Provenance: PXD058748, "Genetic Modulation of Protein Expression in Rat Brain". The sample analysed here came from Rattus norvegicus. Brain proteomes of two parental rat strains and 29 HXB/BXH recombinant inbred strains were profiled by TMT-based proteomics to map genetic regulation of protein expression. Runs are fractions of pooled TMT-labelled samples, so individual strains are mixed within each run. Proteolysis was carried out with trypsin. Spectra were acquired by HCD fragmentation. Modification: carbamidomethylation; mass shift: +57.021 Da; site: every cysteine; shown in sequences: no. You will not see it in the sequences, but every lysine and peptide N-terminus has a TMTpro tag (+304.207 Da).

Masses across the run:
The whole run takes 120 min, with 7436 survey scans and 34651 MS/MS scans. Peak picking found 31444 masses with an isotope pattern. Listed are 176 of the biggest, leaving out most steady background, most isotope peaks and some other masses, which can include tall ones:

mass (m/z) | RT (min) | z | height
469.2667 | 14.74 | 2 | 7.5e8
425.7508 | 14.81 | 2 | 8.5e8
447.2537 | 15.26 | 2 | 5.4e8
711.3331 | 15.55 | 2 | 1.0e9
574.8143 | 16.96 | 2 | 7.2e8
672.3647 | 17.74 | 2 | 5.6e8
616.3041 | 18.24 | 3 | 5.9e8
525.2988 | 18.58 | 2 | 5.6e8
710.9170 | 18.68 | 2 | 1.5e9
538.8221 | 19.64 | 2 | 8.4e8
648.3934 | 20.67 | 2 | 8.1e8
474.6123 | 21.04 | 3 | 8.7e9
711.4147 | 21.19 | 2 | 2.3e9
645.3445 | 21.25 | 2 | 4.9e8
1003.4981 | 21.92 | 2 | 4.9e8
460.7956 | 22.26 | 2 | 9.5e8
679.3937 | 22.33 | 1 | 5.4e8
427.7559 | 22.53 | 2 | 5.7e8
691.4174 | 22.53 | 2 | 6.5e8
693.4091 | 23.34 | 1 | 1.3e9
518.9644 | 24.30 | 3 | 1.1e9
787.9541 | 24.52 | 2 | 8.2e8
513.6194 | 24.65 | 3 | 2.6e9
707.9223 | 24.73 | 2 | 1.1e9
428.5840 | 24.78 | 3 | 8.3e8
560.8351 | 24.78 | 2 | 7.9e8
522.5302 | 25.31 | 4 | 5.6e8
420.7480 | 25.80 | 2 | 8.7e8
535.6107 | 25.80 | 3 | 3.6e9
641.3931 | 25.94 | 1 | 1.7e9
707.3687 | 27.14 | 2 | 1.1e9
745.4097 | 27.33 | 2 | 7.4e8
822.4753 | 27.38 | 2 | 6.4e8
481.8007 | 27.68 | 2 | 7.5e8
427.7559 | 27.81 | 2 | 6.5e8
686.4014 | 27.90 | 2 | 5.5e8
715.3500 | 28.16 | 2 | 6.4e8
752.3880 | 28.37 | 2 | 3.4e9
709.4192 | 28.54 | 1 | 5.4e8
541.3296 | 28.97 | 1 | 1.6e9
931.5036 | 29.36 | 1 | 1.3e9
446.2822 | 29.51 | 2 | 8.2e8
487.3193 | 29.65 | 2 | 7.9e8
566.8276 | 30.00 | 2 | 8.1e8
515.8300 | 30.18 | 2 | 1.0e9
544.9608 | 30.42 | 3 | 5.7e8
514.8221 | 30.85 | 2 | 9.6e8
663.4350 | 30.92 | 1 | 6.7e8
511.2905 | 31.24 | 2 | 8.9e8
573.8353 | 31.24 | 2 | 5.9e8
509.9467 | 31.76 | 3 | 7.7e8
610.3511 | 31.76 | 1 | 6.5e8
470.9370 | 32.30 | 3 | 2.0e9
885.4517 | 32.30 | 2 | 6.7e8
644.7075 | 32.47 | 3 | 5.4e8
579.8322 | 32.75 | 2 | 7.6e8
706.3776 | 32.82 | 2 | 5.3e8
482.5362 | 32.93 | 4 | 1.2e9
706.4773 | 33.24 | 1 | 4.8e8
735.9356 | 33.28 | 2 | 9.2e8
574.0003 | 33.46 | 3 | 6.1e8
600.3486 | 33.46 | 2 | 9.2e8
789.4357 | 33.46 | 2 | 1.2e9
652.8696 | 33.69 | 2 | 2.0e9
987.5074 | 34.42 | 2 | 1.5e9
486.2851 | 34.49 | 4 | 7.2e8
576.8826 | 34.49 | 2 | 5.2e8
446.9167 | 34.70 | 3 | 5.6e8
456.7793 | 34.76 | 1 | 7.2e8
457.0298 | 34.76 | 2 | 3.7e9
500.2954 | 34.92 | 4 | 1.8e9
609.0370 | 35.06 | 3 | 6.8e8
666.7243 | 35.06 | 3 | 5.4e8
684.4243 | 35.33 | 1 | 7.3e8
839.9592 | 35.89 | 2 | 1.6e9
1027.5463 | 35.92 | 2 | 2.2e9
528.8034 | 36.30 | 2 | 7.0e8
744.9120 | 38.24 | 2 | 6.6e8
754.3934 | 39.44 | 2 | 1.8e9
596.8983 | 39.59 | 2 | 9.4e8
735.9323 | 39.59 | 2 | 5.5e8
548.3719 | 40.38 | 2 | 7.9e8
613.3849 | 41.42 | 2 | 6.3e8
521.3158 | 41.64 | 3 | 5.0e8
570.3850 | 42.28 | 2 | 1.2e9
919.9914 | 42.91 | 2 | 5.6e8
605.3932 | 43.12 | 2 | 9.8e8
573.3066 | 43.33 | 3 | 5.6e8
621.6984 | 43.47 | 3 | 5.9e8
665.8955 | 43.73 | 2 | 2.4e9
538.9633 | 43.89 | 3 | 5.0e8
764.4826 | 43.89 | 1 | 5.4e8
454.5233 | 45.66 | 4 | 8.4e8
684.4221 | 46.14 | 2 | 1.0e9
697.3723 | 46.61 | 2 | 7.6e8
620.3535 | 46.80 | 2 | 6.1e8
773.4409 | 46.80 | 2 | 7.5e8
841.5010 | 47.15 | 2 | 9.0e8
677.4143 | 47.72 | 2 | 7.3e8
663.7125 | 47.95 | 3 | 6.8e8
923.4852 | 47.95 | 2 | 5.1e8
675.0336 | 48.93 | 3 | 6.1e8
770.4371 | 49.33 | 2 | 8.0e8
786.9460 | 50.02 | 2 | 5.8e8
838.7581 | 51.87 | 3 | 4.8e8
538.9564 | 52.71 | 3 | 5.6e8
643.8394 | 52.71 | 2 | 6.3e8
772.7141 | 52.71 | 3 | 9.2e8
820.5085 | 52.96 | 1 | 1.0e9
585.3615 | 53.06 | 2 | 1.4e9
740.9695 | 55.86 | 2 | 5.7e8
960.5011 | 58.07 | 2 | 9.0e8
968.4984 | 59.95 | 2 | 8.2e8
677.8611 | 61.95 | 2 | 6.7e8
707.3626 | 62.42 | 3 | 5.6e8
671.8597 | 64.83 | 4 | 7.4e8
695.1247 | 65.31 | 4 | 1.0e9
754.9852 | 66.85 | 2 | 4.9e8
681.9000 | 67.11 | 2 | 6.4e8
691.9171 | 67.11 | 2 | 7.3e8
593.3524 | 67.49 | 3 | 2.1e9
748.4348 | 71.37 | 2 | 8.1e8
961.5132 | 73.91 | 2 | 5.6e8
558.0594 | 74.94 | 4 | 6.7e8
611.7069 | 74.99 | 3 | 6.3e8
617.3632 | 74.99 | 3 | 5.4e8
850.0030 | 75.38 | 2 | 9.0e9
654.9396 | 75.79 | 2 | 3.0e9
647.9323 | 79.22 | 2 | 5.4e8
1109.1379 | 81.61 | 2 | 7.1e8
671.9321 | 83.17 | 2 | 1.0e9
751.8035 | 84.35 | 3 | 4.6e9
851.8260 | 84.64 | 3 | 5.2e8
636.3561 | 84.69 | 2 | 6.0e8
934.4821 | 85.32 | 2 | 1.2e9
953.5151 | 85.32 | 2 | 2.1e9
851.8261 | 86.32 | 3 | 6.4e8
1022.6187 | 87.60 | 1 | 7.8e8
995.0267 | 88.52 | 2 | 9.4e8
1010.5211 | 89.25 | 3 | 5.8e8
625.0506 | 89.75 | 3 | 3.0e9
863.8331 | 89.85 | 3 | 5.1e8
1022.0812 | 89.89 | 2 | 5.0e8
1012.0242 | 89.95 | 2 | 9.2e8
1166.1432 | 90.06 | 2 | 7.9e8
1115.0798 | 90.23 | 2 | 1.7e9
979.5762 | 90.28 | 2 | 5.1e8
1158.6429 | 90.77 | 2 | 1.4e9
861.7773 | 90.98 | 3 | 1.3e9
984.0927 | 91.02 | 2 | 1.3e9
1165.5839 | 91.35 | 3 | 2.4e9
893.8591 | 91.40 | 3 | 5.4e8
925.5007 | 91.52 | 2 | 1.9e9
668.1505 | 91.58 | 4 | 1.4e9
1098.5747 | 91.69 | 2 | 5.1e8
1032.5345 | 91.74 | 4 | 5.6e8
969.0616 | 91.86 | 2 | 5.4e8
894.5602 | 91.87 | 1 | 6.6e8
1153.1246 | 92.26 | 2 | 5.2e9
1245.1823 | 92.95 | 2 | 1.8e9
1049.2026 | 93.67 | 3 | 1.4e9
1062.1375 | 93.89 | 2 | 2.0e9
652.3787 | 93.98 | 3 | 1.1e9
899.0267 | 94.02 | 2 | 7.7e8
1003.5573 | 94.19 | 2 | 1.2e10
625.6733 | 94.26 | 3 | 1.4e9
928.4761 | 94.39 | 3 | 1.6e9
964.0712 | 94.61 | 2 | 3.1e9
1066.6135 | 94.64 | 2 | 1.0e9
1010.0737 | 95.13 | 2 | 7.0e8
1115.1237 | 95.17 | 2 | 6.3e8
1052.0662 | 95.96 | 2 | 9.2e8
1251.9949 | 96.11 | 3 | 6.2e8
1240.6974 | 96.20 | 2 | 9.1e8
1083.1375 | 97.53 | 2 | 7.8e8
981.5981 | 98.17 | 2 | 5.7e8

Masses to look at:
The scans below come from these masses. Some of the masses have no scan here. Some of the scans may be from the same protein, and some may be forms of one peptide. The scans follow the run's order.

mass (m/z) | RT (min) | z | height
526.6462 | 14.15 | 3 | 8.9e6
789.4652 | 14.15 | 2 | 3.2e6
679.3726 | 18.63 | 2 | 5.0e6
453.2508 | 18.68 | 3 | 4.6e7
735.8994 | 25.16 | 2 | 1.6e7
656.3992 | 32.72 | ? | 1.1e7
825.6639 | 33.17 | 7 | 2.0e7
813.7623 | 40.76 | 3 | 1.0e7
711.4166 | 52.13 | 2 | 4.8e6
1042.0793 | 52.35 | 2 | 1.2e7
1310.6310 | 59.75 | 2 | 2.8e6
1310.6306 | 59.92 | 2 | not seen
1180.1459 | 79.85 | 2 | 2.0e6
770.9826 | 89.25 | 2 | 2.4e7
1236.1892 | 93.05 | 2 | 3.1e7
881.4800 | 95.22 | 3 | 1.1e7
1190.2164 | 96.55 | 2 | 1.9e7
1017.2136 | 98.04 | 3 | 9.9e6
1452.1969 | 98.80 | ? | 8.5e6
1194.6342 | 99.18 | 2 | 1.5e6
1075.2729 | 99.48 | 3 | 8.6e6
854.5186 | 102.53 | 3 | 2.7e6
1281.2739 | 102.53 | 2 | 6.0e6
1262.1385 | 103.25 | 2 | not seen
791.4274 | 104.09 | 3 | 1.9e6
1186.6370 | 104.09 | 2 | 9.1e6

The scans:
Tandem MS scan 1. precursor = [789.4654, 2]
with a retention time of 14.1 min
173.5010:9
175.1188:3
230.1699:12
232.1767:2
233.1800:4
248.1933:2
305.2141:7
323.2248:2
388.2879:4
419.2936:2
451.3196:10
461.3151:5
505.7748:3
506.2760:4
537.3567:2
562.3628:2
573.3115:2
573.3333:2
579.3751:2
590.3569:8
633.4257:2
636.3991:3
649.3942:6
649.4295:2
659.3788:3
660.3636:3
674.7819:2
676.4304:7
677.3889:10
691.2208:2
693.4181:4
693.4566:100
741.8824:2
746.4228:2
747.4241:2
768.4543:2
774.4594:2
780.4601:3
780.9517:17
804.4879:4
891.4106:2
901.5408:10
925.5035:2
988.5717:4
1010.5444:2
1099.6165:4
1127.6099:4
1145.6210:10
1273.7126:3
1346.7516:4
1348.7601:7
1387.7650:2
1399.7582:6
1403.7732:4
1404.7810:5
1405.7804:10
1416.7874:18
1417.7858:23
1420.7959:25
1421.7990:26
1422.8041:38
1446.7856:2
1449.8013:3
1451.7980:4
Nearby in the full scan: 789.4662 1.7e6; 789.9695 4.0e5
Labelled peaks: 451.3196 -> y1 +K | 579.3751 -> y2 +Q | 636.3991 -> y3 +G | 804.4879 -> y5 +PA | 901.5408 -> y6 +P | 988.5717 -> y7 +S | 461.3151 -> b1 +R | 590.3569 -> b2 +E | 677.3889 -> b3 +S | 1127.6099 -> b8 | 573.3333 -> b2-NH3 | 659.3788 -> b3-H2O | 660.3636 -> b3-NH3 | 925.5035 -> b6-NH3 | 562.3628 -> a2 | 649.3942 -> a3 | 1099.6165 -> a8 | 780.4601 -> precursor-H2O 2+ | 780.9517 -> precursor-NH3 2+ | 305.2141 -> intact tag
Top candidate: RESPPAGQK (prob. 0.99)
Source protein: Rap1 GTPase-activating protein (Rap1gap, A0A8I5ZN32)

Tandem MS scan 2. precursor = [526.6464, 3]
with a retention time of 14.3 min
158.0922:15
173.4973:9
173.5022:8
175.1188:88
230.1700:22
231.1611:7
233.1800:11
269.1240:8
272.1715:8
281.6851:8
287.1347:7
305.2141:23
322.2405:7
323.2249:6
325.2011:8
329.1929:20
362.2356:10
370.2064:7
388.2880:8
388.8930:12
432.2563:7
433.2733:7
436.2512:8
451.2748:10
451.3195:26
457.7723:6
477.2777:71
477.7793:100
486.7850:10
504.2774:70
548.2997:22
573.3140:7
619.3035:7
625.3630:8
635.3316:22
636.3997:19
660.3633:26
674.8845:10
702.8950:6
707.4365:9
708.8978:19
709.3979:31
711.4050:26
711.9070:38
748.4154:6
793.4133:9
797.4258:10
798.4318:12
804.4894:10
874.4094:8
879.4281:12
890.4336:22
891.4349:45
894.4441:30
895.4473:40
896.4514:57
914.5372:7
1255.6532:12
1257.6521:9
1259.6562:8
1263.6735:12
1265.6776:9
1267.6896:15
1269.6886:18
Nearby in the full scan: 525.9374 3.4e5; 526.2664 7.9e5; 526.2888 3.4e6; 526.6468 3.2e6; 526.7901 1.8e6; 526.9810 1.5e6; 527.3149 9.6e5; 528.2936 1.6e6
The same neutral mass as scan 1, in a different charge state and at about the same time. Recurring here: scan 1's y1, y3 and y5.
Labelled peaks: 451.3195 -> y1 +K | 636.3997 -> y3 +GQ | 707.4365 -> y4 +A | 804.4894 -> y5 +P | 451.2748 -> y6 2+ +P | 231.1611 -> b1 2+ +R | 436.2512 -> b5 2+ | 660.3633 -> b3-NH3 | 305.2141 -> intact tag
Top candidate: RESPPAGQK (prob. 0.90)
Source protein: Rap1 GTPase-activating protein (Rap1gap, A0A8I5ZN32)

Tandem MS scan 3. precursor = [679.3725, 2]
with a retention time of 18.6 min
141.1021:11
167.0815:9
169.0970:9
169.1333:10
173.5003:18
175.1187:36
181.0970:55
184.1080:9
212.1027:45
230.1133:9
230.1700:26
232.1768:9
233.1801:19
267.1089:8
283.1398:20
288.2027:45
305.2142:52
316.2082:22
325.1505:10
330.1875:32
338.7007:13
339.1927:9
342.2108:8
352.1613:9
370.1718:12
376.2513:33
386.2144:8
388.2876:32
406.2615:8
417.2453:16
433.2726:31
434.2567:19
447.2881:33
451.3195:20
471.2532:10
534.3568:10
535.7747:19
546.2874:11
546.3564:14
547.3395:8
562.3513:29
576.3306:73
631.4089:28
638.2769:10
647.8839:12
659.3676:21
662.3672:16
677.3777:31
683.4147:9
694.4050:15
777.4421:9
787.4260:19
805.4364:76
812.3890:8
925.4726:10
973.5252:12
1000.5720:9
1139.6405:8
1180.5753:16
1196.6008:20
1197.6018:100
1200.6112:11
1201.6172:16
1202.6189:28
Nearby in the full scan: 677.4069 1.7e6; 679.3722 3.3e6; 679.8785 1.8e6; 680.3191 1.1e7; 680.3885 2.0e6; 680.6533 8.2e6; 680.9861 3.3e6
Labelled peaks: 175.1187 -> y1 +R | 288.2027 -> y2 +I | 417.2453 -> y3 +E | 546.2874 -> y4 +E | 812.3890 -> y6 +HE | 925.4726 -> y7 +I | 433.2726 -> b1 +Q | 546.3564 -> b2 +I | 683.4147 -> b3 +H | 471.2532 -> b5 2+ +EE | 535.7747 -> b6 2+ +E | 305.2142 -> intact tag
Top candidate: QIHEEEIR (prob. 0.99)
Source protein: Keratin, type II cytoskeletal 8 (Krt8, Q10758) (or a close relative)

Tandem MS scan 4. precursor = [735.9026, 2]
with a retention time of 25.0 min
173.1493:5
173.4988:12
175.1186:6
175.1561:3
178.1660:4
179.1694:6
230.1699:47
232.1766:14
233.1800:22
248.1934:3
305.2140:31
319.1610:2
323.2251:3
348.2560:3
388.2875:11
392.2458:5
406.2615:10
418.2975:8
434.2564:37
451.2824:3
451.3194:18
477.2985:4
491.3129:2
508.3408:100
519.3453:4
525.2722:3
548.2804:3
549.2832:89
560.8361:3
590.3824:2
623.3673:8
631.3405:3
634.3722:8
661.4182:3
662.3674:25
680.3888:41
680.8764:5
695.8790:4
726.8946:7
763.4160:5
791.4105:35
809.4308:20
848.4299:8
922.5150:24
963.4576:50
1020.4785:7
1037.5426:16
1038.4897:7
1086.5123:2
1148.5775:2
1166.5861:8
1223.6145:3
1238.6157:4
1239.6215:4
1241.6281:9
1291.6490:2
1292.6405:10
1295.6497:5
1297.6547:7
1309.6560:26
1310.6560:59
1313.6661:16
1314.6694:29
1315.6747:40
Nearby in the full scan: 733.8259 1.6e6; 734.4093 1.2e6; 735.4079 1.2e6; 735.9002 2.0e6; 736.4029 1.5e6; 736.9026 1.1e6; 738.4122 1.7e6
Labelled peaks: 451.3194 -> y1 +K | 508.3408 -> y2 +G | 623.3673 -> y3 +D | 680.3888 -> y4 +G | 809.4308 -> y5 +E | 922.5150 -> y6 +I | 1037.5426 -> y7 +D | 434.2564 -> b1 +E | 549.2832 -> b2 +D | 662.3674 -> b3 +I | 791.4105 -> b4 +E | 848.4299 -> b5 +G | 963.4576 -> b6 +D | 1020.4785 -> b7 +G | 491.3129 -> y2-NH3 | 406.2615 -> a1 | 634.3722 -> a3 | 763.4160 -> a4 | 726.8946 -> precursor-H2O 2+ | 305.2140 -> intact tag
Top candidate: EDIEGDGK (prob. 0.99)
Source protein: Motile sperm domain-containing protein 2 (Mospd2, A0A0G2K8D1)

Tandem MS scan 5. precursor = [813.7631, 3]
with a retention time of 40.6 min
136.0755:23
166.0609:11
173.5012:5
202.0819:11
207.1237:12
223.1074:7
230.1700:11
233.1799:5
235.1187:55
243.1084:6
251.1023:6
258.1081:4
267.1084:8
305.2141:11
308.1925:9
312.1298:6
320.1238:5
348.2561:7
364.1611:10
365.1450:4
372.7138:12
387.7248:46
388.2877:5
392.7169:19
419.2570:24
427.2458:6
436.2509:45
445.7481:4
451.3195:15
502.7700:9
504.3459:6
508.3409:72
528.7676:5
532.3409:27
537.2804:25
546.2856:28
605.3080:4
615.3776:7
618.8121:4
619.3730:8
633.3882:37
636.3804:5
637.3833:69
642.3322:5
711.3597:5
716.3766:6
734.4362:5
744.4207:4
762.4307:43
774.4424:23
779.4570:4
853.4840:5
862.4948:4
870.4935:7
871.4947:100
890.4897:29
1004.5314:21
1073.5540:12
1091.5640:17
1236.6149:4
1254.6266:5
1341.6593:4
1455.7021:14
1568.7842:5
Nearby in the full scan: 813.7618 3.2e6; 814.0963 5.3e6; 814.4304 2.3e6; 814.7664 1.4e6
Labelled peaks: 451.3195 -> y1 +K | 508.3409 -> y2 +G | 637.3833 -> y3 +E | 774.4424 -> y4 +H | 387.7248 -> y4 2+ | 871.4947 -> y5 +P | 436.2509 -> y5 2+ | 419.2570 -> b1 +N | 532.3409 -> b2 +L | 633.3882 -> b3 +T | 762.4307 -> b4 +E | 890.4897 -> b5 +Q | 1004.5314 -> b6 +N | 1091.5640 -> b7 +S | 1254.6266 -> b8 +Y | 1341.6593 -> b9 +S | 1455.7021 -> b10 +N | 1568.7842 -> b11 +I | 619.3730 -> y3-H2O | 853.4840 -> y5-H2O | 427.2458 -> y5-H2O 2+ | 615.3776 -> b3-H2O | 744.4207 -> b4-H2O | 1073.5540 -> b7-H2O | 1236.6149 -> b8-H2O | 504.3459 -> a2 | 734.4362 -> a4 | 862.4948 -> a5 | 202.0819 -> NS internal | 207.1237 -> PH-CO internal | 223.1074 -> SY-CO internal | 235.1187 -> PH internal | 243.1084 -> QN internal | 251.1023 -> SY internal | 258.1081 -> EQ internal | 267.1084 -> HE internal | 364.1611 -> PHE internal | 365.1450 -> NSY internal | 136.0755 -> immonium Y | 305.2141 -> intact tag
Top candidate: NLTEQNSYSNIPHEGK (prob. 0.99)
Source protein: Family with sequence similarity 120 member A (Fam120a, D4AB03)

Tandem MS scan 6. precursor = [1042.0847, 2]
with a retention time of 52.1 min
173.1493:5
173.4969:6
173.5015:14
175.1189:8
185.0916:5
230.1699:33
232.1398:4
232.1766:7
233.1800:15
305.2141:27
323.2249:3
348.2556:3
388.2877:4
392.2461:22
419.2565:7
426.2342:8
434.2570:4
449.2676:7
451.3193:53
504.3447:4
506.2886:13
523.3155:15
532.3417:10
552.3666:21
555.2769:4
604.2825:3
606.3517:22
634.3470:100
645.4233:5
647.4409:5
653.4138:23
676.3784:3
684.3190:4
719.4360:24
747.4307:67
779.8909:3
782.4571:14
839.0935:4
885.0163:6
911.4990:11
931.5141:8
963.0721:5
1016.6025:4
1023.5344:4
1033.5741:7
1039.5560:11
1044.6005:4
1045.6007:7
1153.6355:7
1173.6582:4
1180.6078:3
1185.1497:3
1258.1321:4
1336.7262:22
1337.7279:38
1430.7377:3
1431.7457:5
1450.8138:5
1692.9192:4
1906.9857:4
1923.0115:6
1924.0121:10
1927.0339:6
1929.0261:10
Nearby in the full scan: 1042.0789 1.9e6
Labelled peaks: 451.3193 -> y1 +K | 552.3666 -> y2 +T | 653.4138 -> y3 +T | 782.4571 -> y4 +E | 911.4990 -> y5 +E | 1039.5560 -> y6 +Q | 1336.7262 -> y9 +PSL | 392.2461 -> b1 +S | 449.2676 -> b2 +G | 506.2886 -> b3 +G | 634.3470 -> b4 +Q | 747.4307 -> b5 +L | 931.5141 -> b7 +PS | 1044.6005 -> b8 +L | 1430.7377 -> b11 +QEE | 606.3517 -> a4 | 719.4360 -> a5 | 1016.6025 -> a8 | 1033.5741 -> precursor-NH3 2+ | 185.0916 -> PS internal | 426.2342 -> QLPS internal | 555.2769 -> PSLQE internal | 684.3190 -> PSLQEE internal | 305.2141 -> intact tag | 1431.7457 -> b11 13C
Top candidate: SGGQLPSLQEETTK (prob. 0.90)
Source protein: Family with sequence similarity 171, member A1 (Fam171a1, A0ABK0M7I5)

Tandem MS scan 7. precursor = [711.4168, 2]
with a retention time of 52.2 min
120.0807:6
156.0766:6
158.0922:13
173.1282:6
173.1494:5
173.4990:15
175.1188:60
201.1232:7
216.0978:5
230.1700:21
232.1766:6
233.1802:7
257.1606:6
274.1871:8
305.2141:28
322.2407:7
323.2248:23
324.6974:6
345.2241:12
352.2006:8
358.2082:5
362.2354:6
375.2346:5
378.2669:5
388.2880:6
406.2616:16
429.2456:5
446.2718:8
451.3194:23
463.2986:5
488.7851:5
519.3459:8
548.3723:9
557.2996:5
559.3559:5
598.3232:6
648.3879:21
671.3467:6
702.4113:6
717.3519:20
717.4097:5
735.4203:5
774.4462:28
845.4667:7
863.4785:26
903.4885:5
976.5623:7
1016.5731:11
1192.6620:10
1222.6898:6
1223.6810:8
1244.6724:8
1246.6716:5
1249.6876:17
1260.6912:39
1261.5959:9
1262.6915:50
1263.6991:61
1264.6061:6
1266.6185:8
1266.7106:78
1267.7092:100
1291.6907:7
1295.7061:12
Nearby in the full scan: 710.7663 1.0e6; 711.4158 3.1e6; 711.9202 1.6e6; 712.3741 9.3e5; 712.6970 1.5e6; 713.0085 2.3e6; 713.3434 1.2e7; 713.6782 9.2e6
Labelled peaks: 175.1188 -> y1 +R | 274.1871 -> y2 +V | 375.2346 -> y3 +T | 446.2718 -> y4 +A | 559.3559 -> y5 +L | 774.4462 -> y7 +SQ | 903.4885 -> y8 +E | 1016.5731 -> y9 +L | 406.2616 -> b1 +T | 519.3459 -> b2 +L | 648.3879 -> b3 +E | 735.4203 -> b4 +S | 863.4785 -> b5 +Q | 976.5623 -> b6 +L | 158.0922 -> y1-NH3 | 257.1606 -> y2-NH3 | 358.2082 -> y3-NH3 | 429.2456 -> y4-NH3 | 717.4097 -> b4-H2O | 845.4667 -> b5-H2O | 378.2669 -> a1 | 702.4113 -> precursor-H2O 2+ | 305.2141 -> intact tag
Top candidate: TLESQLATVR (prob. 0.99)
Source protein: Coiled-coil and C2 domain-containing protein 1B (Cc2d1b, Q5FVK6)

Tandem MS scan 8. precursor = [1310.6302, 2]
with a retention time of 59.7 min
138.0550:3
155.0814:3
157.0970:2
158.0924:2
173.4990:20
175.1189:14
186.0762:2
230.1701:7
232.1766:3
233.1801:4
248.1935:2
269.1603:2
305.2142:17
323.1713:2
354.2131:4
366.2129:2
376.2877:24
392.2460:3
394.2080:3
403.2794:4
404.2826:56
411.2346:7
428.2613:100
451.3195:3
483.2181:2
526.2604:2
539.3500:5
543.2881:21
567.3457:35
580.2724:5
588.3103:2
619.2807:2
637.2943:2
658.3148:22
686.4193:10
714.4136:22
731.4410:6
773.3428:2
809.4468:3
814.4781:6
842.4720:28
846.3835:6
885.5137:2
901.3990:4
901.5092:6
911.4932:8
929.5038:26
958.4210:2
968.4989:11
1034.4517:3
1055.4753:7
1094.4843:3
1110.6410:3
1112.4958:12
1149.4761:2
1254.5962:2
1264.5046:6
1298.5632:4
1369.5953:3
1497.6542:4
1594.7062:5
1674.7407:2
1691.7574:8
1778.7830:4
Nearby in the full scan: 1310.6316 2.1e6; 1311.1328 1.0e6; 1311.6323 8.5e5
Labelled peaks: 175.1189 -> y1 +R | 428.2613 -> y4 +GPV | 543.2881 -> y5 +D | 658.3148 -> y6 +D | 773.3428 -> y7 +D | 901.3990 -> y9 +GA | 958.4210 -> y10 +G | 1055.4753 -> y11 +P | 1112.4958 -> y12 +G | 1298.5632 -> y14 +GE | 1369.5953 -> y15 +A | 1497.6542 -> y17 +GA | 1594.7062 -> y18 +P | 1691.7574 -> y19 +P | 846.3835 -> y19 2+ | 1778.7830 -> y20 +S | 404.2826 -> b1 +V | 567.3457 -> b2 +Y | 714.4136 -> b3 +F | 842.4720 -> b4 +Q | 929.5038 -> b5 +S | 158.0924 -> y1-NH3 | 354.2131 -> y3-NH3 | 411.2346 -> y4-NH3 | 526.2604 -> y5-NH3 | 1094.4843 -> y12-H2O | 1674.7407 -> y19-NH3 | 911.4932 -> b5-H2O | 376.2877 -> a1 | 539.3500 -> a2 | 686.4193 -> a3 | 814.4781 -> a4 | 901.5092 -> a5 | 155.0814 -> PG internal | 323.1713 -> PPGA internal | 394.2080 -> PPGAA internal | 483.2181 -> PGAAGE internal | 305.2142 -> intact tag
Top candidate: VYFQSPPGAAGEGPGGADDDGPVR (prob. 0.99)
Source protein: Protein phosphatase 1 regulatory subunit 14B (Ppp1r14b, Q8K3F3)

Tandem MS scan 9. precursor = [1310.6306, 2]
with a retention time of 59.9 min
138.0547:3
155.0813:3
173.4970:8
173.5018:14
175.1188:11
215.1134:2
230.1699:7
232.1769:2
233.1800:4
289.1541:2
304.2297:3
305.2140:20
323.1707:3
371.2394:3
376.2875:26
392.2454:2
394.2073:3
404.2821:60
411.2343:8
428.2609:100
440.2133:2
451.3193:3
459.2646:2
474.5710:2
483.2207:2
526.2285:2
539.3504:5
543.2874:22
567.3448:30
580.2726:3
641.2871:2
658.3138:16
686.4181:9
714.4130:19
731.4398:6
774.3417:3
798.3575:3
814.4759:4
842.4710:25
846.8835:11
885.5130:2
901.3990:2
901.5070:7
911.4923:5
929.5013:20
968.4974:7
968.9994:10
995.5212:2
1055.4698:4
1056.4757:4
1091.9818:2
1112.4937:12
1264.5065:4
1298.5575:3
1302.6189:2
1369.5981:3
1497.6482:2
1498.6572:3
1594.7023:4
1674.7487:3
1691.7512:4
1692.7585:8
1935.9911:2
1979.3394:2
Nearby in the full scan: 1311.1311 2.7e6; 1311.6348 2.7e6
Same precursor as scan 8 and at about the same time. Recurring here: that scan's y9, y11, y12, y14, y15, y17, y18 and y19.
Labelled peaks: 175.1188 -> y1 +R | 371.2394 -> y3 +PV | 428.2609 -> y4 +G | 543.2874 -> y5 +D | 658.3138 -> y6 +D | 901.3990 -> y9 +GAD | 1055.4698 -> y11 +PG | 1112.4937 -> y12 +G | 1298.5575 -> y14 +GE | 1369.5981 -> y15 +A | 1497.6482 -> y17 +GA | 1594.7023 -> y18 +P | 1691.7512 -> y19 +P | 404.2821 -> b1 +V | 567.3448 -> b2 +Y | 714.4130 -> b3 +F | 842.4710 -> b4 +Q | 929.5013 -> b5 +S | 411.2343 -> y4-NH3 | 641.2871 -> y6-NH3 | 911.4923 -> b5-H2O | 376.2875 -> a1 | 539.3504 -> a2 | 686.4181 -> a3 | 814.4759 -> a4 | 901.5070 -> a5 | 155.0813 -> PG internal | 323.1707 -> PPGA internal | 394.2073 -> PPGAA internal | 483.2207 -> PGAAGE internal | 526.2285 -> YFQS internal | 305.2140 -> intact tag | 1056.4757 -> y11 13C | 1498.6572 -> y17 13C
Top candidate: VYFQSPPGAAGEGPGGADDDGPVR (prob. 0.99)
Source protein: Protein phosphatase 1 regulatory subunit 14B (Ppp1r14b, Q8K3F3)

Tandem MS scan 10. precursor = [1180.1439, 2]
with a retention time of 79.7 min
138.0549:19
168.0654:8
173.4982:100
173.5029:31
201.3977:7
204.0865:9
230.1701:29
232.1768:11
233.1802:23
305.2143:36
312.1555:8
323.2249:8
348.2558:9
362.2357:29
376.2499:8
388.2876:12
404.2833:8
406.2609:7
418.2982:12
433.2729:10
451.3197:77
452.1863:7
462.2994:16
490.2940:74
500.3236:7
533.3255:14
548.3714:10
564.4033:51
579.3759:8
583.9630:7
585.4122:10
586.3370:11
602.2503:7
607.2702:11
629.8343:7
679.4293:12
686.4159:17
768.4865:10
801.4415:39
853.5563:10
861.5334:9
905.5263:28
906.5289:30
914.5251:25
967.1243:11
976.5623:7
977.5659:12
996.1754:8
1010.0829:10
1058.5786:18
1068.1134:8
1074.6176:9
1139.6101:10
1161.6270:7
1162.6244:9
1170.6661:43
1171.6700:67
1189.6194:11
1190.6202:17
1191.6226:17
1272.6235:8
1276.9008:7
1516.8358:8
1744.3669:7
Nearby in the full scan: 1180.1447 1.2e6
Labelled peaks: 451.3197 -> y1 +K | 564.4033 -> y2 +L | 679.4293 -> y3 +D | 905.5263 -> y5 +PE | 976.5623 -> y6 +A | 1170.6661 -> y8 +PP | 362.2357 -> b1 +G | 490.2940 -> b2 +Q | 686.4159 -> b4 +PV | 801.4415 -> b5 +D | 914.5251 -> b6 +L | 1058.5786 -> b8 +SG | 1189.6194 -> b9 +M | 462.2994 -> a2 | 1161.6270 -> a9 | 312.1555 -> PVD internal | 607.2702 -> PPAPED internal | 305.2143 -> intact tag | 906.5289 -> y5 13C | 1162.6244 -> a9 13C
Top candidate: GQPVDLSGMPPAPEDLK (prob. 0.99)
Source protein: Coiled-coil and C2 domain-containing protein 1B (Cc2d1b, Q5FVK6)

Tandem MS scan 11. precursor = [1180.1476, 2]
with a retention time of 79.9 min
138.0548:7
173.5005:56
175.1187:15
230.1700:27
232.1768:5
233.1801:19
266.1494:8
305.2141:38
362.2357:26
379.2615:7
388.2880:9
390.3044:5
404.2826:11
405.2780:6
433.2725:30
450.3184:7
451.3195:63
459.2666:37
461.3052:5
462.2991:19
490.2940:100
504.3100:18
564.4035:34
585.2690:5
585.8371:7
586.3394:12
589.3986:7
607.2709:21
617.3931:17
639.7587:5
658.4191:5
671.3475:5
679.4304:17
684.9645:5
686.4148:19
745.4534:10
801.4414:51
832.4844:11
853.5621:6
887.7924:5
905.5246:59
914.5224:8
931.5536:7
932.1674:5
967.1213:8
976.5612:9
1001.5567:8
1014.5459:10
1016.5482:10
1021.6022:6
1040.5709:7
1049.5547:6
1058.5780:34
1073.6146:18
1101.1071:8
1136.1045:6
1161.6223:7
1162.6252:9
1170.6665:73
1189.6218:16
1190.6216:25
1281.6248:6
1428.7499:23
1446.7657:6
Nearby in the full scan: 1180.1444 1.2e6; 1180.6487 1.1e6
The same precursor as scan 10 and at about the same time. The peaks in common include scan 10's b8, b9, y1, y2, y3, y5, y6 and y8.
Labelled peaks: 451.3195 -> y1 +K | 564.4035 -> y2 +L | 679.4304 -> y3 +D | 905.5246 -> y5 +PE | 976.5612 -> y6 +A | 1073.6146 -> y7 +P | 1170.6665 -> y8 +P | 585.8371 -> y8 2+ | 362.2357 -> b1 +G | 490.2940 -> b2 +Q | 686.4148 -> b4 +PV | 801.4414 -> b5 +D | 914.5224 -> b6 +L | 1001.5567 -> b7 +S | 1058.5780 -> b8 +G | 1189.6218 -> b9 +M | 1040.5709 -> b8-H2O | 462.2991 -> a2 | 658.4191 -> a4 | 1161.6223 -> a9 | 266.1494 -> PPA internal | 607.2709 -> PPAPED internal | 305.2141 -> intact tag | 1162.6252 -> a9 13C
Top candidate: GQPVDLSGMPPAPEDLK (prob. 0.99)
Source protein: Coiled-coil and C2 domain-containing protein 1B (Cc2d1b, Q5FVK6)

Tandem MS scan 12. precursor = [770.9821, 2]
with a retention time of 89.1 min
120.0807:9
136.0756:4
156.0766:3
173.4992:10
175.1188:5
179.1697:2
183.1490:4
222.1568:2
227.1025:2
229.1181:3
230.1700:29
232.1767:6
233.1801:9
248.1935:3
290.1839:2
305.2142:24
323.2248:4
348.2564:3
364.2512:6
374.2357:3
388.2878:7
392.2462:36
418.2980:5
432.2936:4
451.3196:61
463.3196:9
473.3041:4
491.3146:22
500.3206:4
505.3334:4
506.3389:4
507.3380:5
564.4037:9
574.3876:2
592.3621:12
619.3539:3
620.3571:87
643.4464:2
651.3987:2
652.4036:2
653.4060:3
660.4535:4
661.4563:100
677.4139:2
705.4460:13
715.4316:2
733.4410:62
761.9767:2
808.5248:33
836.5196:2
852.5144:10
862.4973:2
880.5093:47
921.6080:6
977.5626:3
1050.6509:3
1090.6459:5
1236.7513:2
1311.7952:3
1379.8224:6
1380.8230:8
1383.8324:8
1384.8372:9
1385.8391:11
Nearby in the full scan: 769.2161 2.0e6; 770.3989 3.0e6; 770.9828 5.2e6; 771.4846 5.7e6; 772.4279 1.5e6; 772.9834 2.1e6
Labelled peaks: 451.3196 -> y1 +K | 564.4037 -> y2 +L | 661.4563 -> y3 +P | 808.5248 -> y4 +F | 921.6080 -> y5 +I | 1050.6509 -> y6 +E | 392.2462 -> b1 +S | 491.3146 -> b2 +V | 620.3571 -> b3 +E | 733.4410 -> b4 +I | 880.5093 -> b5 +F | 977.5626 -> b6 +P | 1090.6459 -> b7 +L | 643.4464 -> y3-H2O | 473.3041 -> b2-H2O | 715.4316 -> b4-H2O | 862.4973 -> b5-H2O | 364.2512 -> a1 | 463.3196 -> a2 | 592.3621 -> a3 | 705.4460 -> a4 | 852.5144 -> a5 | 761.9767 -> precursor-H2O 2+ | 229.1181 -> VE internal | 120.0807 -> immonium F | 305.2142 -> intact tag
Top candidate: SVEIFPLK (prob. 0.99)
Source protein: Family with sequence similarity 171, member A1 (Fam171a1, A0ABK0M7I5)

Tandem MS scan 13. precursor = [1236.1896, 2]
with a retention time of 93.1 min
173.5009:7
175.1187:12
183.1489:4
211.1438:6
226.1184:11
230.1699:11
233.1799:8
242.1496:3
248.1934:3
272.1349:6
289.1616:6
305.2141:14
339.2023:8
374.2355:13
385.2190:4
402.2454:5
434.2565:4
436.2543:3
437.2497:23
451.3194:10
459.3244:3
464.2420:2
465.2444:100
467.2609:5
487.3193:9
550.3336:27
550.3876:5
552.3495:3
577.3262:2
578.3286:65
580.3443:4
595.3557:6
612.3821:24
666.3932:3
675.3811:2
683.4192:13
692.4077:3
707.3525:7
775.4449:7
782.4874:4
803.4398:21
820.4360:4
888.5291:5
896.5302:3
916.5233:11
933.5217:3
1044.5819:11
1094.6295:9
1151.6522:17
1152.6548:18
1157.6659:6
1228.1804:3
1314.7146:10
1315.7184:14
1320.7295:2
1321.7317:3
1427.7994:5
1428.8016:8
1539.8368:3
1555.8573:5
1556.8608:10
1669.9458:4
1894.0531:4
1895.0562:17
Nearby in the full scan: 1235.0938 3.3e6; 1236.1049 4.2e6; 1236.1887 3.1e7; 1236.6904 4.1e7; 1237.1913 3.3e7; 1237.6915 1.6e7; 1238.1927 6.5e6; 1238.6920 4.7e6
Labelled peaks: 175.1187 -> y1 +R | 289.1616 -> y2 +N | 402.2454 -> y3 +I | 612.3821 -> y5 +PI | 683.4192 -> y6 +A | 782.4874 -> y7 +V | 896.5302 -> y8 +N | 1094.6295 -> y10 +PT | 1151.6522 -> y11 +G | 1314.7146 -> y12 +Y | 1427.7994 -> y13 +L | 1555.8573 -> y14 +Q | 1894.0531 -> y17 +PQI | 465.2444 -> b1 +C | 578.3286 -> b2 +L | 675.3811 -> b3 +P | 803.4398 -> b4 +Q | 916.5233 -> b5 +I | 1044.5819 -> b6 +Q | 1157.6659 -> b7 +L | 1320.7295 -> b8 +Y | 272.1349 -> y2-NH3 | 385.2190 -> y3-NH3 | 595.3557 -> y5-NH3 | 666.3932 -> y6-NH3 | 437.2497 -> a1 | 550.3336 -> a2 | 775.4449 -> a4 | 888.5291 -> a5 | 183.1489 -> LP-CO internal | 211.1438 -> LP internal | 226.1184 -> PQ internal | 242.1496 -> QI internal | 339.2023 -> LPQ internal | 467.2609 -> PQIQ internal | 580.3443 -> PQIQL internal | 305.2141 -> intact tag | 1152.6548 -> y11 13C | 1315.7184 -> y12 13C | 1321.7317 -> b8 13C | 1428.8016 -> y13 13C
Top candidate: CLPQIQLYGPTNVAPIINR (prob. 0.99)
Source protein: Copine-6 (Cpne6, A6KH05)

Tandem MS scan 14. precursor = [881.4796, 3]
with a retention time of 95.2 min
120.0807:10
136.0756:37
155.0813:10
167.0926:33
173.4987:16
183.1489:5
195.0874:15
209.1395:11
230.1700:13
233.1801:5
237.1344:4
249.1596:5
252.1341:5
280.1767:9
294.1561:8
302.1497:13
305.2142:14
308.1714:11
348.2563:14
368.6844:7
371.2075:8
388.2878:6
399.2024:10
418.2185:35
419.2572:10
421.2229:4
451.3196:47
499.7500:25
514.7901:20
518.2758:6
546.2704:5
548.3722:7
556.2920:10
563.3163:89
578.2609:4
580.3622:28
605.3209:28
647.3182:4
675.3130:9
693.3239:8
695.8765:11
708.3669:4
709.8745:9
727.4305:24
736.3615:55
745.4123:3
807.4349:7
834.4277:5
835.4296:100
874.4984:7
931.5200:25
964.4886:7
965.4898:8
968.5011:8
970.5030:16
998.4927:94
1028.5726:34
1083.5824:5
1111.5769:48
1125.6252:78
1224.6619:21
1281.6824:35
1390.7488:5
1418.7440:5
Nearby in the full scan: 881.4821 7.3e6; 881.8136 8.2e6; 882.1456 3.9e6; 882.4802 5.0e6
Labelled peaks: 451.3196 -> y1 +K | 580.3622 -> y2 +E | 727.4305 -> y3 +F | 874.4984 -> y4 +F | 931.5200 -> y5 +G | 1028.5726 -> y6 +P | 514.7901 -> y6 2+ | 1125.6252 -> y7 +P | 563.3163 -> y7 2+ | 419.2572 -> b1 +N | 605.3209 -> b3 +GE | 736.3615 -> b4 +M | 835.4296 -> b5 +V | 998.4927 -> b6 +Y | 1111.5769 -> b7 +I | 1224.6619 -> b8 +I | 1281.6824 -> b9 +G | 1418.7440 -> b10 +H | 709.8745 -> b10 2+ | 708.3669 -> a4 | 807.4349 -> a5 | 970.5030 -> a6 | 1083.5824 -> a7 | 1390.7488 -> a10 | 155.0813 -> PG internal | 167.0926 -> GH-CO internal | 195.0874 -> GH internal | 209.1395 -> HV-CO internal | 237.1344 -> HV internal | 252.1341 -> PPG internal | 294.1561 -> GHV internal | 302.1497 -> PGF internal | 308.1714 -> IGH internal | 399.2024 -> PPGF internal | 546.2704 -> PPGFF internal | 578.2609 -> PGFFE internal | 675.3130 -> PPGFFE internal | 120.0807 -> immonium F | 136.0756 -> immonium Y | 305.2142 -> intact tag
Top candidate: NGEMVYIIGHVPPGFFEK (prob. 0.99)
Source protein: Acid sphingomyelinase-like phosphodiesterase (Smpdl3b, Q4V7D9)

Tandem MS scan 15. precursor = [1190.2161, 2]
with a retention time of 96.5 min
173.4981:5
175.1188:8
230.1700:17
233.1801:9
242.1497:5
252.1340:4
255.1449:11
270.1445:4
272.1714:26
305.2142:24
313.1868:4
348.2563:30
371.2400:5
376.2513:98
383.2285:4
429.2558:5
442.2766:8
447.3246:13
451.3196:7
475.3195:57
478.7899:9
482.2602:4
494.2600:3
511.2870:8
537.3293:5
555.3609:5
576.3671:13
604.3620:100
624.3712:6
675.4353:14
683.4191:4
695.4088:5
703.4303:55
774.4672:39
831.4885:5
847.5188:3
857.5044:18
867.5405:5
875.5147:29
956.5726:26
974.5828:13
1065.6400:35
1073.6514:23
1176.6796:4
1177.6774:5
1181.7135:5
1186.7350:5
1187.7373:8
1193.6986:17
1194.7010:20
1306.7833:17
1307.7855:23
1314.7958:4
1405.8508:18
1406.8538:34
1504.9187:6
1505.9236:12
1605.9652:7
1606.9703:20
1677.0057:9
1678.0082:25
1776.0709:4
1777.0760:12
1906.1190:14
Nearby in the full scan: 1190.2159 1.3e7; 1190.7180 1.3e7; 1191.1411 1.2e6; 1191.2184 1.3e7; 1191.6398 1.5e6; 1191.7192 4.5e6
Labelled peaks: 175.1188 -> y1 +R | 272.1714 -> y2 +P | 371.2400 -> y3 +V | 442.2766 -> y4 +A | 555.3609 -> y5 +L | 683.4191 -> y6 +Q | 867.5405 -> y8 +AL | 1065.6400 -> y10 +PT | 1193.6986 -> y11 +Q | 1306.7833 -> y12 +I | 1405.8508 -> y13 +V | 1504.9187 -> y14 +V | 1605.9652 -> y15 +T | 1677.0057 -> y16 +A | 1776.0709 -> y17 +V | 376.2513 -> b1 +A | 475.3195 -> b2 +V | 604.3620 -> b3 +E | 703.4303 -> b4 +V | 774.4672 -> b5 +A | 875.5147 -> b6 +T | 974.5828 -> b7 +V | 1073.6514 -> b8 +V | 1186.7350 -> b9 +I | 1314.7958 -> b10 +Q | 255.1449 -> y2-NH3 | 1176.6796 -> y11-NH3 | 857.5044 -> b6-H2O | 956.5726 -> b7-H2O | 348.2563 -> a1 | 447.3246 -> a2 | 576.3671 -> a3 | 675.4353 -> a4 | 847.5188 -> a6 | 1181.7135 -> precursor-NH3 2+ | 242.1497 -> IQ internal | 252.1340 -> PTA-H2O internal | 270.1445 -> PTA internal | 313.1868 -> ALQ internal | 383.2285 -> PTAL internal | 511.2870 -> PTALQ internal | 624.3712 -> PTALQL internal | 305.2142 -> intact tag | 1177.6774 -> y11-NH3 13C | 1187.7373 -> b9 13C | 1194.7010 -> y11 13C | 1307.7855 -> y12 13C
Top candidate: AVEVATVVIQPTALQLAVPR (prob. 0.99)
Source protein: Prostaglandin F2 receptor negative regulator (Ptgfrn, Q62786)

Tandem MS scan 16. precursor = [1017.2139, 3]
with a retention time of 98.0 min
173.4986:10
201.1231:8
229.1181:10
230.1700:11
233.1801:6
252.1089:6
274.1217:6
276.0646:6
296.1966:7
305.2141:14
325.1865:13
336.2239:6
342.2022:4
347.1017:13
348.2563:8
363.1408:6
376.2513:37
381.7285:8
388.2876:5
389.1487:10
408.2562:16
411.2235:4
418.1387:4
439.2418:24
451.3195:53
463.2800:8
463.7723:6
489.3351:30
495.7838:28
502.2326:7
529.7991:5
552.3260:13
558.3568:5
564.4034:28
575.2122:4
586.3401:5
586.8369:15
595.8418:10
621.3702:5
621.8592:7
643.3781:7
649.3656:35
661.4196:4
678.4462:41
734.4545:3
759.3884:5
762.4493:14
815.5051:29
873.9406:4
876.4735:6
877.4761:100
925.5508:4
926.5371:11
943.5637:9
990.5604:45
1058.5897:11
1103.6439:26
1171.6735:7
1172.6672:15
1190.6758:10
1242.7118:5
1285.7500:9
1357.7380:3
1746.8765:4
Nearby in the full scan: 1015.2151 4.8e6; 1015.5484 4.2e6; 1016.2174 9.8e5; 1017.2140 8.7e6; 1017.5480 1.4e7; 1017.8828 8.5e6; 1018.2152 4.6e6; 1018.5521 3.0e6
Labelled peaks: 451.3195 -> y1 +K | 564.4034 -> y2 +L | 678.4462 -> y3 +N | 815.5051 -> y4 +H | 408.2562 -> y4 2+ | 943.5637 -> y5 +Q | 1058.5897 -> y6 +D | 529.7991 -> y6 2+ | 1171.6735 -> y7 +L | 586.3401 -> y7 2+ | 1242.7118 -> y8 +A | 621.8592 -> y8 2+ | 1357.7380 -> y9 +D | 759.3884 -> y10 2+ +C | 1746.8765 -> y13 +SAA | 873.9406 -> y13 2+ | 376.2513 -> b1 +A | 489.3351 -> b2 +L | 649.3656 -> b3 +C | 762.4493 -> b4 +L | 877.4761 -> b5 +D | 990.5604 -> b6 +L | 1103.6439 -> b7 +L | 1190.6758 -> b8 +S | 661.4196 -> y3-NH3 | 926.5371 -> y5-NH3 | 463.7723 -> y5-NH3 2+ | 1172.6672 -> b8-H2O | 1285.7500 -> b9-H2O | 348.2563 -> a1 | 621.3702 -> a3 | 734.4545 -> a4 | 201.1231 -> LS internal | 229.1181 -> LD internal | 252.1089 -> HN internal | 274.1217 -> LC internal | 276.0646 -> CD internal | 342.2022 -> LDL internal | 347.1017 -> ACD internal | 389.1487 -> CLD internal | 418.1387 -> AACD internal | 502.2326 -> LCLD internal | 305.2141 -> intact tag
Top candidate: ALCLDLLSLSAACDALDQHNLK (prob. 0.99)
Source protein: Dystrophin (Dmd, P11530)

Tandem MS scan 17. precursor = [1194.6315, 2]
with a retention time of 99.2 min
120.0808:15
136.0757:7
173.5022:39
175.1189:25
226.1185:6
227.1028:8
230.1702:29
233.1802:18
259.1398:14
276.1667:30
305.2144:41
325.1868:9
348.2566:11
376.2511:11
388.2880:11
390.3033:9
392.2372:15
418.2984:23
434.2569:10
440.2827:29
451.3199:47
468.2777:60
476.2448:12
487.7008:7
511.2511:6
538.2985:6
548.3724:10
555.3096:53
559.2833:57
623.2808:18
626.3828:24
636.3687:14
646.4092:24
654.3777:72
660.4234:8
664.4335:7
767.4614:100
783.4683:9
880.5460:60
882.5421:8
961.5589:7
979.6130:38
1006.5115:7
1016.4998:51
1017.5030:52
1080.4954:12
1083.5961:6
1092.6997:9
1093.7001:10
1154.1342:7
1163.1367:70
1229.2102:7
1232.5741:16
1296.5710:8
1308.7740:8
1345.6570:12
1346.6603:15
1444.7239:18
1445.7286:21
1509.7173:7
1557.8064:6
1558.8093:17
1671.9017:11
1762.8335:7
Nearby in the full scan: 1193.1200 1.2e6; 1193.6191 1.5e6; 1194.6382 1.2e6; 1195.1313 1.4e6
Labelled peaks: 175.1189 -> y1 +R | 276.1667 -> y2 +T | 476.2448 -> y4 +AE | 623.2808 -> y5 +M(ox) | 1080.4954 -> y10 | 1296.5710 -> y12 +TD | 468.2777 -> b1 +Y | 555.3096 -> b2 +S | 654.3777 -> b3 +V | 767.4614 -> b4 +L | 880.5460 -> b5 +L | 979.6130 -> b6 +V | 1092.6997 -> b7 +L | 1308.7740 -> b9 +TD | 259.1398 -> y2-NH3 | 559.2833 -> y5-CH4SO | 1016.4998 -> y10-CH4SO | 1232.5741 -> y12-CH4SO | 1345.6570 -> y13-CH4SO | 1444.7239 -> y14-CH4SO | 1557.8064 -> y15-CH4SO | 636.3687 -> b3-H2O | 440.2827 -> a1 | 626.3828 -> a3 | 136.0757 -> immonium Y | 305.2144 -> intact tag | 1017.5030 -> y10-CH4SO 13C | 1093.7001 -> b7 13C | 1346.6603 -> y13-CH4SO 13C | 1445.7286 -> y14-CH4SO 13C
Top candidate: YSVLLVLTDGVVSDM(ox)AETR (prob. 0.99)
Source protein: Copine-6 (Cpne6, A6KH05)

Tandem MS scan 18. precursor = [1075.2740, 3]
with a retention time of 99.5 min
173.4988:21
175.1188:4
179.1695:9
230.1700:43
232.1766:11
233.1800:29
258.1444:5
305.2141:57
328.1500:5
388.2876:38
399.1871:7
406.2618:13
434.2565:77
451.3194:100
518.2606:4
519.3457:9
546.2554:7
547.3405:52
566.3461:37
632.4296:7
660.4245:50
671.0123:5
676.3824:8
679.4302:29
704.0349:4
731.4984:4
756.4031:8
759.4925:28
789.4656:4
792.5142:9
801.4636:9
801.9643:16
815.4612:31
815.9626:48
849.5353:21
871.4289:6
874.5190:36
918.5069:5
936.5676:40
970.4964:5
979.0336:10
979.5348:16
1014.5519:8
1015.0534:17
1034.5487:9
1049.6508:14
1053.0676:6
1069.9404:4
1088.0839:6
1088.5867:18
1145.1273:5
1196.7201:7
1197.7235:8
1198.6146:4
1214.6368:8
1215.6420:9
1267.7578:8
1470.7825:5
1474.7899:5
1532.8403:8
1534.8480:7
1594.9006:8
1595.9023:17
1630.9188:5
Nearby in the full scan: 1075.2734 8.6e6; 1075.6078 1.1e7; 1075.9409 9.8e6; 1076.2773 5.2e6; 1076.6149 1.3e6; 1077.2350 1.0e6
Labelled peaks: 451.3194 -> y1 +K | 566.3461 -> y2 +D | 679.4302 -> y3 +L | 792.5142 -> y4 +L | 849.5353 -> y5 +G | 936.5676 -> y6 +S | 1049.6508 -> y7 +I | 1196.7201 -> y8 +F | 1267.7578 -> y9 +A | 1594.9006 -> y12 +PTE | 434.2565 -> b1 +E | 547.3405 -> b2 +L | 660.4245 -> b3 +L | 759.4925 -> b4 +V | 874.5190 -> b5 +D | 1034.5487 -> b6 +C | 815.4612 -> b8 2+ +YK | 979.0336 -> b11 2+ +PTE | 1014.5519 -> b12 2+ +A | 1088.0839 -> b13 2+ +F | 406.2618 -> a1 | 519.3457 -> a2 | 632.4296 -> a3 | 731.4984 -> a4 | 258.1444 -> ISG internal | 328.1500 -> PTE internal | 399.1871 -> PTEA internal | 546.2554 -> PTEAF internal | 756.4031 -> CYK internal | 871.4289 -> DCYK internal | 305.2141 -> intact tag | 815.9626 -> b8 2+ 13C | 979.5348 -> b11 2+ 13C | 1015.0534 -> b12 2+ 13C | 1197.7235 -> y8 13C
Top candidate: ELLVDCYKPTEAFISGLLDK (prob. 0.99)
Source protein: Protein phosphatase 1 regulatory subunit 14B (Ppp1r14b, Q8K3F3)

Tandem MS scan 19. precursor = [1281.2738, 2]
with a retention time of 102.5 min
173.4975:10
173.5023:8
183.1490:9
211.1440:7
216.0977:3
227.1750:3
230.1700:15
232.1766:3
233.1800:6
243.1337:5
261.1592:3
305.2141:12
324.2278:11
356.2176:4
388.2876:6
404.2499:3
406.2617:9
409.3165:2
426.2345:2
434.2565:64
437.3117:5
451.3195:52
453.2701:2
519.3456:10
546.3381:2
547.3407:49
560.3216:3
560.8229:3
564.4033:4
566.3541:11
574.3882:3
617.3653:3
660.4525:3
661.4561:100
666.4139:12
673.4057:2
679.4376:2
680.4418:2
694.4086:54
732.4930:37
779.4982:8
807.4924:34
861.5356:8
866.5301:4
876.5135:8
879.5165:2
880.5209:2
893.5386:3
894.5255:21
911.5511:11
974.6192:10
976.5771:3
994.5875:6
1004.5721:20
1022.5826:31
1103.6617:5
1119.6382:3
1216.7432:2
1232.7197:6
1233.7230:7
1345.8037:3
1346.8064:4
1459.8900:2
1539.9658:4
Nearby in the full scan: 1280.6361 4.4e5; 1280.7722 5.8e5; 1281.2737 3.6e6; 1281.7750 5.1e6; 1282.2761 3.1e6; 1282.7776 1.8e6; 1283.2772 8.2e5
Labelled peaks: 451.3195 -> y1 +K | 564.4033 -> y2 +L | 661.4561 -> y3 +P | 732.4930 -> y4 +A | 861.5356 -> y5 +E | 974.6192 -> y6 +L | 1103.6617 -> y7 +E | 1216.7432 -> y8 +L | 1539.9658 -> y11 +PIL | 434.2565 -> b1 +E | 547.3407 -> b2 +I | 694.4086 -> b3 +F | 807.4924 -> b4 +L | 894.5255 -> b5 +S | 1022.5826 -> b6 +Q | 1119.6382 -> b7 +P | 1232.7197 -> b8 +I | 1345.8037 -> b9 +L | 876.5135 -> b5-H2O | 1004.5721 -> b6-H2O | 406.2617 -> a1 | 519.3456 -> a2 | 666.4139 -> a3 | 779.4982 -> a4 | 866.5301 -> a5 | 994.5875 -> a6 | 183.1490 -> PI-CO internal | 211.1440 -> PI internal | 216.0977 -> SQ internal | 227.1750 -> IL internal | 243.1337 -> LE internal | 261.1592 -> IF internal | 324.2278 -> PIL internal | 356.2176 -> LLE internal | 426.2345 -> LSQP internal | 437.3117 -> PILL internal | 566.3541 -> PILLE internal | 679.4376 -> PILLEL internal | 305.2141 -> intact tag | 1233.7230 -> b8 13C | 1346.8064 -> b9 13C
Top candidate: EIFLSQPILLELEAPLK (prob. 0.99)
Source protein: Serine/threonine-protein phosphatase PP1-beta catalytic subunit (Ppp1cb, P62142) (or a close relative)

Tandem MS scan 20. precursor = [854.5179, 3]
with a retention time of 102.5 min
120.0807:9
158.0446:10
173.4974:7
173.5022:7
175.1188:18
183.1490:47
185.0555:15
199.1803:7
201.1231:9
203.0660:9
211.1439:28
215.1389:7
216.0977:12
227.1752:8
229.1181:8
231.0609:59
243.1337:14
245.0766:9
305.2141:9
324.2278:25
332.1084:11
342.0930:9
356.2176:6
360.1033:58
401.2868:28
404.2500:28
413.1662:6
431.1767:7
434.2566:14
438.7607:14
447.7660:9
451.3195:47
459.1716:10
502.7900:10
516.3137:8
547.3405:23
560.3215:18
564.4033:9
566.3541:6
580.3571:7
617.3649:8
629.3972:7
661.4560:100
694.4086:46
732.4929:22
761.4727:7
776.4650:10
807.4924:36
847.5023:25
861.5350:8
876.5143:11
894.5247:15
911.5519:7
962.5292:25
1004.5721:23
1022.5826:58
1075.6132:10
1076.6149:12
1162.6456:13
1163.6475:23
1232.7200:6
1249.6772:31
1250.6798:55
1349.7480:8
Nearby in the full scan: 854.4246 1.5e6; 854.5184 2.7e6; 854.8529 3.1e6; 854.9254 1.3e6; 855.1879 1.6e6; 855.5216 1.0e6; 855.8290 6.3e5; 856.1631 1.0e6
Same neutral mass as scan 19, at another charge and at about the same time. The peaks in common include scan 19's b5, b6, b8, y1, y2, y3, y4 and y5.
Labelled peaks: 451.3195 -> y1 +K | 564.4033 -> y2 +L | 661.4560 -> y3 +P | 732.4929 -> y4 +A | 861.5350 -> y5 +E | 434.2566 -> b1 +E | 547.3405 -> b2 +I | 694.4086 -> b3 +F | 807.4924 -> b4 +L | 894.5247 -> b5 +S | 1022.5826 -> b6 +Q | 1232.7200 -> b8 +PI | 876.5143 -> b5-H2O | 1004.5721 -> b6-H2O | 324.2278 -> PIL internal | 356.2176 -> LLE internal | 566.3541 -> PILLE internal | 120.0807 -> immonium F | 305.2141 -> intact tag
Top candidate: EIFLSQPILLELEAPLK (prob. 0.99)
Source protein: Serine/threonine-protein phosphatase PP1-beta catalytic subunit (Ppp1cb, P62142) (or a close relative)

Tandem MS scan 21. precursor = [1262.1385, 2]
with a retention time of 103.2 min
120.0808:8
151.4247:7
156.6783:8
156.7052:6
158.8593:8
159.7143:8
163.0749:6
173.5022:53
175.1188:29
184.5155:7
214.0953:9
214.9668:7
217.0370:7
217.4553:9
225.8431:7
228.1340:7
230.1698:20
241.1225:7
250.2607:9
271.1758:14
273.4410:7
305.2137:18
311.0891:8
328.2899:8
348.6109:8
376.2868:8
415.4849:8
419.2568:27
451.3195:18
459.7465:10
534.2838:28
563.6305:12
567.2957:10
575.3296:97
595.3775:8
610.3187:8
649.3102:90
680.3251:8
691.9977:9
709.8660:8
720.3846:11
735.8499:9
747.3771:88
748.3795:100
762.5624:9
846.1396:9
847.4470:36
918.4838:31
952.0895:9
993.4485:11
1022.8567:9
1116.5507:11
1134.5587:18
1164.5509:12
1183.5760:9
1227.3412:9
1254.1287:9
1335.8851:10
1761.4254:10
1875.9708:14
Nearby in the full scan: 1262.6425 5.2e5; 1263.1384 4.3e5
Labelled peaks: 175.1188 -> y1 +R | 575.3296 -> y4 +WTL | 747.3771 -> y6 +GD | 993.4485 -> y8 +MD | 419.2568 -> b1 +N | 534.2838 -> b2 +D | 649.3102 -> b3 +D | 748.3795 -> b4 +V | 847.4470 -> b5 +V | 918.4838 -> b6 +A | 1134.5587 -> b8 +SE | 271.1758 -> y2-NH3 | 1116.5507 -> b8-H2O | 720.3846 -> a4 | 305.2137 -> intact tag
Top candidate: NDDVVASELLAVMDGDWTLR (prob. 0.99)
Source protein: Prostaglandin F2 receptor negative regulator (Ptgfrn, Q62786)

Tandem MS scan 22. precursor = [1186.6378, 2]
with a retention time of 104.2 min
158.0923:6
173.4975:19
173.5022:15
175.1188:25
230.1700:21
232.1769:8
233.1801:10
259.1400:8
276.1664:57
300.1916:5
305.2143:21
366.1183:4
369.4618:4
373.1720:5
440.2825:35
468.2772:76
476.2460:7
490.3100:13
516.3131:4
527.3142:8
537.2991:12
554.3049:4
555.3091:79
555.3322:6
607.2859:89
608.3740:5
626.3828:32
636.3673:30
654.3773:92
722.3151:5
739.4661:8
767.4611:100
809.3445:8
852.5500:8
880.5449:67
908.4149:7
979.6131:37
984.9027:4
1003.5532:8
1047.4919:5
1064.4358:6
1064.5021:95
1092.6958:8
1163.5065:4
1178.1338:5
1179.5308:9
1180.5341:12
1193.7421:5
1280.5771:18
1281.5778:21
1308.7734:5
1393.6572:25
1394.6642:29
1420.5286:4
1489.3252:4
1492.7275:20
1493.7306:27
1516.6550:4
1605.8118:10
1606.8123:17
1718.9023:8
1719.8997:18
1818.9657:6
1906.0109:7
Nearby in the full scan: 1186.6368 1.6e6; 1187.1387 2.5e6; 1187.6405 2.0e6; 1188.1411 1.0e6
Compared with scan 17, the neutral mass is about 15.99 Da lighter. Shared peaks include that scan's b4, b5, b6, b7, b9, y1, y2 and y4. Moved by the same mass: that scan's y5 to 607.2859, y10 to 1064.5021, y12 to 1280.5771.
Labelled peaks: 175.1188 -> y1 +R | 276.1664 -> y2 +T | 476.2460 -> y4 +AE | 607.2859 -> y5 +M | 722.3151 -> y6 +D | 809.3445 -> y7 +S | 908.4149 -> y8 +V | 1064.5021 -> y10 +GV | 1179.5308 -> y11 +D | 1280.5771 -> y12 +T | 1393.6572 -> y13 +L | 1492.7275 -> y14 +V | 1605.8118 -> y15 +L | 1718.9023 -> y16 +L | 468.2772 -> b1 +Y | 555.3091 -> b2 +S | 654.3773 -> b3 +V | 767.4611 -> b4 +L | 880.5449 -> b5 +L | 979.6131 -> b6 +V | 1092.6958 -> b7 +L | 1193.7421 -> b8 +T | 1308.7734 -> b9 +D | 158.0923 -> y1-NH3 | 259.1400 -> y2-NH3 | 537.2991 -> b2-H2O | 636.3673 -> b3-H2O | 440.2825 -> a1 | 527.3142 -> a2 | 626.3828 -> a3 | 739.4661 -> a4 | 852.5500 -> a5 | 1178.1338 -> precursor-NH3 2+ | 300.1916 -> SVL internal | 373.1720 -> TDGV internal | 305.2143 -> intact tag | 1180.5341 -> y11 13C | 1281.5778 -> y12 13C | 1394.6642 -> y13 13C | 1493.7306 -> y14 13C | 1606.8123 -> y15 13C
Top candidate: YSVLLVLTDGVVSDMAETR (prob. 0.99)
Source protein: Copine-6 (Cpne6, A6KH05)

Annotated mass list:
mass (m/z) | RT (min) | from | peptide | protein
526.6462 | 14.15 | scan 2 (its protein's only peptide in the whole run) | RESPPAGQK | Rap1gap (rests on one peptide)
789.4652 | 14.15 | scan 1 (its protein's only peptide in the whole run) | RESPPAGQK | Rap1gap (rests on one peptide)
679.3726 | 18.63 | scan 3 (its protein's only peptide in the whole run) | QIHEEEIR | Krt8 (or a close relative) (rests on one peptide)
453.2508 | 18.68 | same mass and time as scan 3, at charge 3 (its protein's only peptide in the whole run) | QIHEEEIR | Krt8 (or a close relative) (rests on one peptide)
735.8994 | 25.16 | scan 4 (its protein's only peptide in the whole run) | EDIEGDGK | Mospd2 (rests on one peptide)
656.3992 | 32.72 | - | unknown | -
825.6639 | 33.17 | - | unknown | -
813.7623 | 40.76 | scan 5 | NLTEQNSYSNIPHEGK | Fam120a
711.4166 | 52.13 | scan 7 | TLESQLATVR | Cc2d1b
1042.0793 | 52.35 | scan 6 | SGGQLPSLQEETTK | Fam171a1
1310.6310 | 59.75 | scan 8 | VYFQSPPGAAGEGPGGADDDGPVR | Ppp1r14b
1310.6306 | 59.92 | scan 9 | VYFQSPPGAAGEGPGGADDDGPVR | Ppp1r14b
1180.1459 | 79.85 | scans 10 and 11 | GQPVDLSGMPPAPEDLK | Cc2d1b
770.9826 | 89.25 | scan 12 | SVEIFPLK | Fam171a1
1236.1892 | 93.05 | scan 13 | CLPQIQLYGPTNVAPIINR | Cpne6
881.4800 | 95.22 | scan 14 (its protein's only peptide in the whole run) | NGEMVYIIGHVPPGFFEK | Smpdl3b (rests on one peptide)
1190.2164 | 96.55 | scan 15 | AVEVATVVIQPTALQLAVPR | Ptgfrn
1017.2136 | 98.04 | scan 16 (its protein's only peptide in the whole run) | ALCLDLLSLSAACDALDQHNLK | Dmd (rests on one peptide)
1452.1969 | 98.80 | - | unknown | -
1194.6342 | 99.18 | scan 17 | YSVLLVLTDGVVSDM(ox)AETR | Cpne6
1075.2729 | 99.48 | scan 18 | ELLVDCYKPTEAFISGLLDK | Ppp1r14b
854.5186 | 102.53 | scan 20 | EIFLSQPILLELEAPLK | Ppp1cb (or a close relative)
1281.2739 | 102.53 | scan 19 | EIFLSQPILLELEAPLK | Ppp1cb (or a close relative)
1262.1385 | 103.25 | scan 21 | NDDVVASELLAVMDGDWTLR | Ptgfrn
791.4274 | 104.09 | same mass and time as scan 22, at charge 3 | YSVLLVLTDGVVSDMAETR | Cpne6
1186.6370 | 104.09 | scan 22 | YSVLLVLTDGVVSDMAETR | Cpne6

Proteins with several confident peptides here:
- Scans 6 and 12: 2 peptides of Family with sequence similarity 171, member A1 (Fam171a1, A0ABK0M7I5). These scans cover residues 478-485 and 842-855 of its 911 residues.
- Scans 7, 10 and 11: 2 peptides of Coiled-coil and C2 domain-containing protein 1B (Cc2d1b, Q5FVK6). These scans cover residues 203-212 and 325-341 of its 850 residues.
- Scans 8, 9 and 18: 2 peptides of Protein phosphatase 1 regulatory subunit 14B (Ppp1r14b, Q8K3F3). These scans cover residues 28-51 and 115-134 of its 147 residues.
- Scans 13, 17 and 22: 2 peptides of Copine-6 (Cpne6, A6KH05). These scans cover residues 400-418 and 435-453 of its 557 residues.
- Scans 15 and 21: 2 peptides of Prostaglandin F2 receptor negative regulator (Ptgfrn, Q62786). These scans cover residues 266-285 and 455-474 of its 879 residues.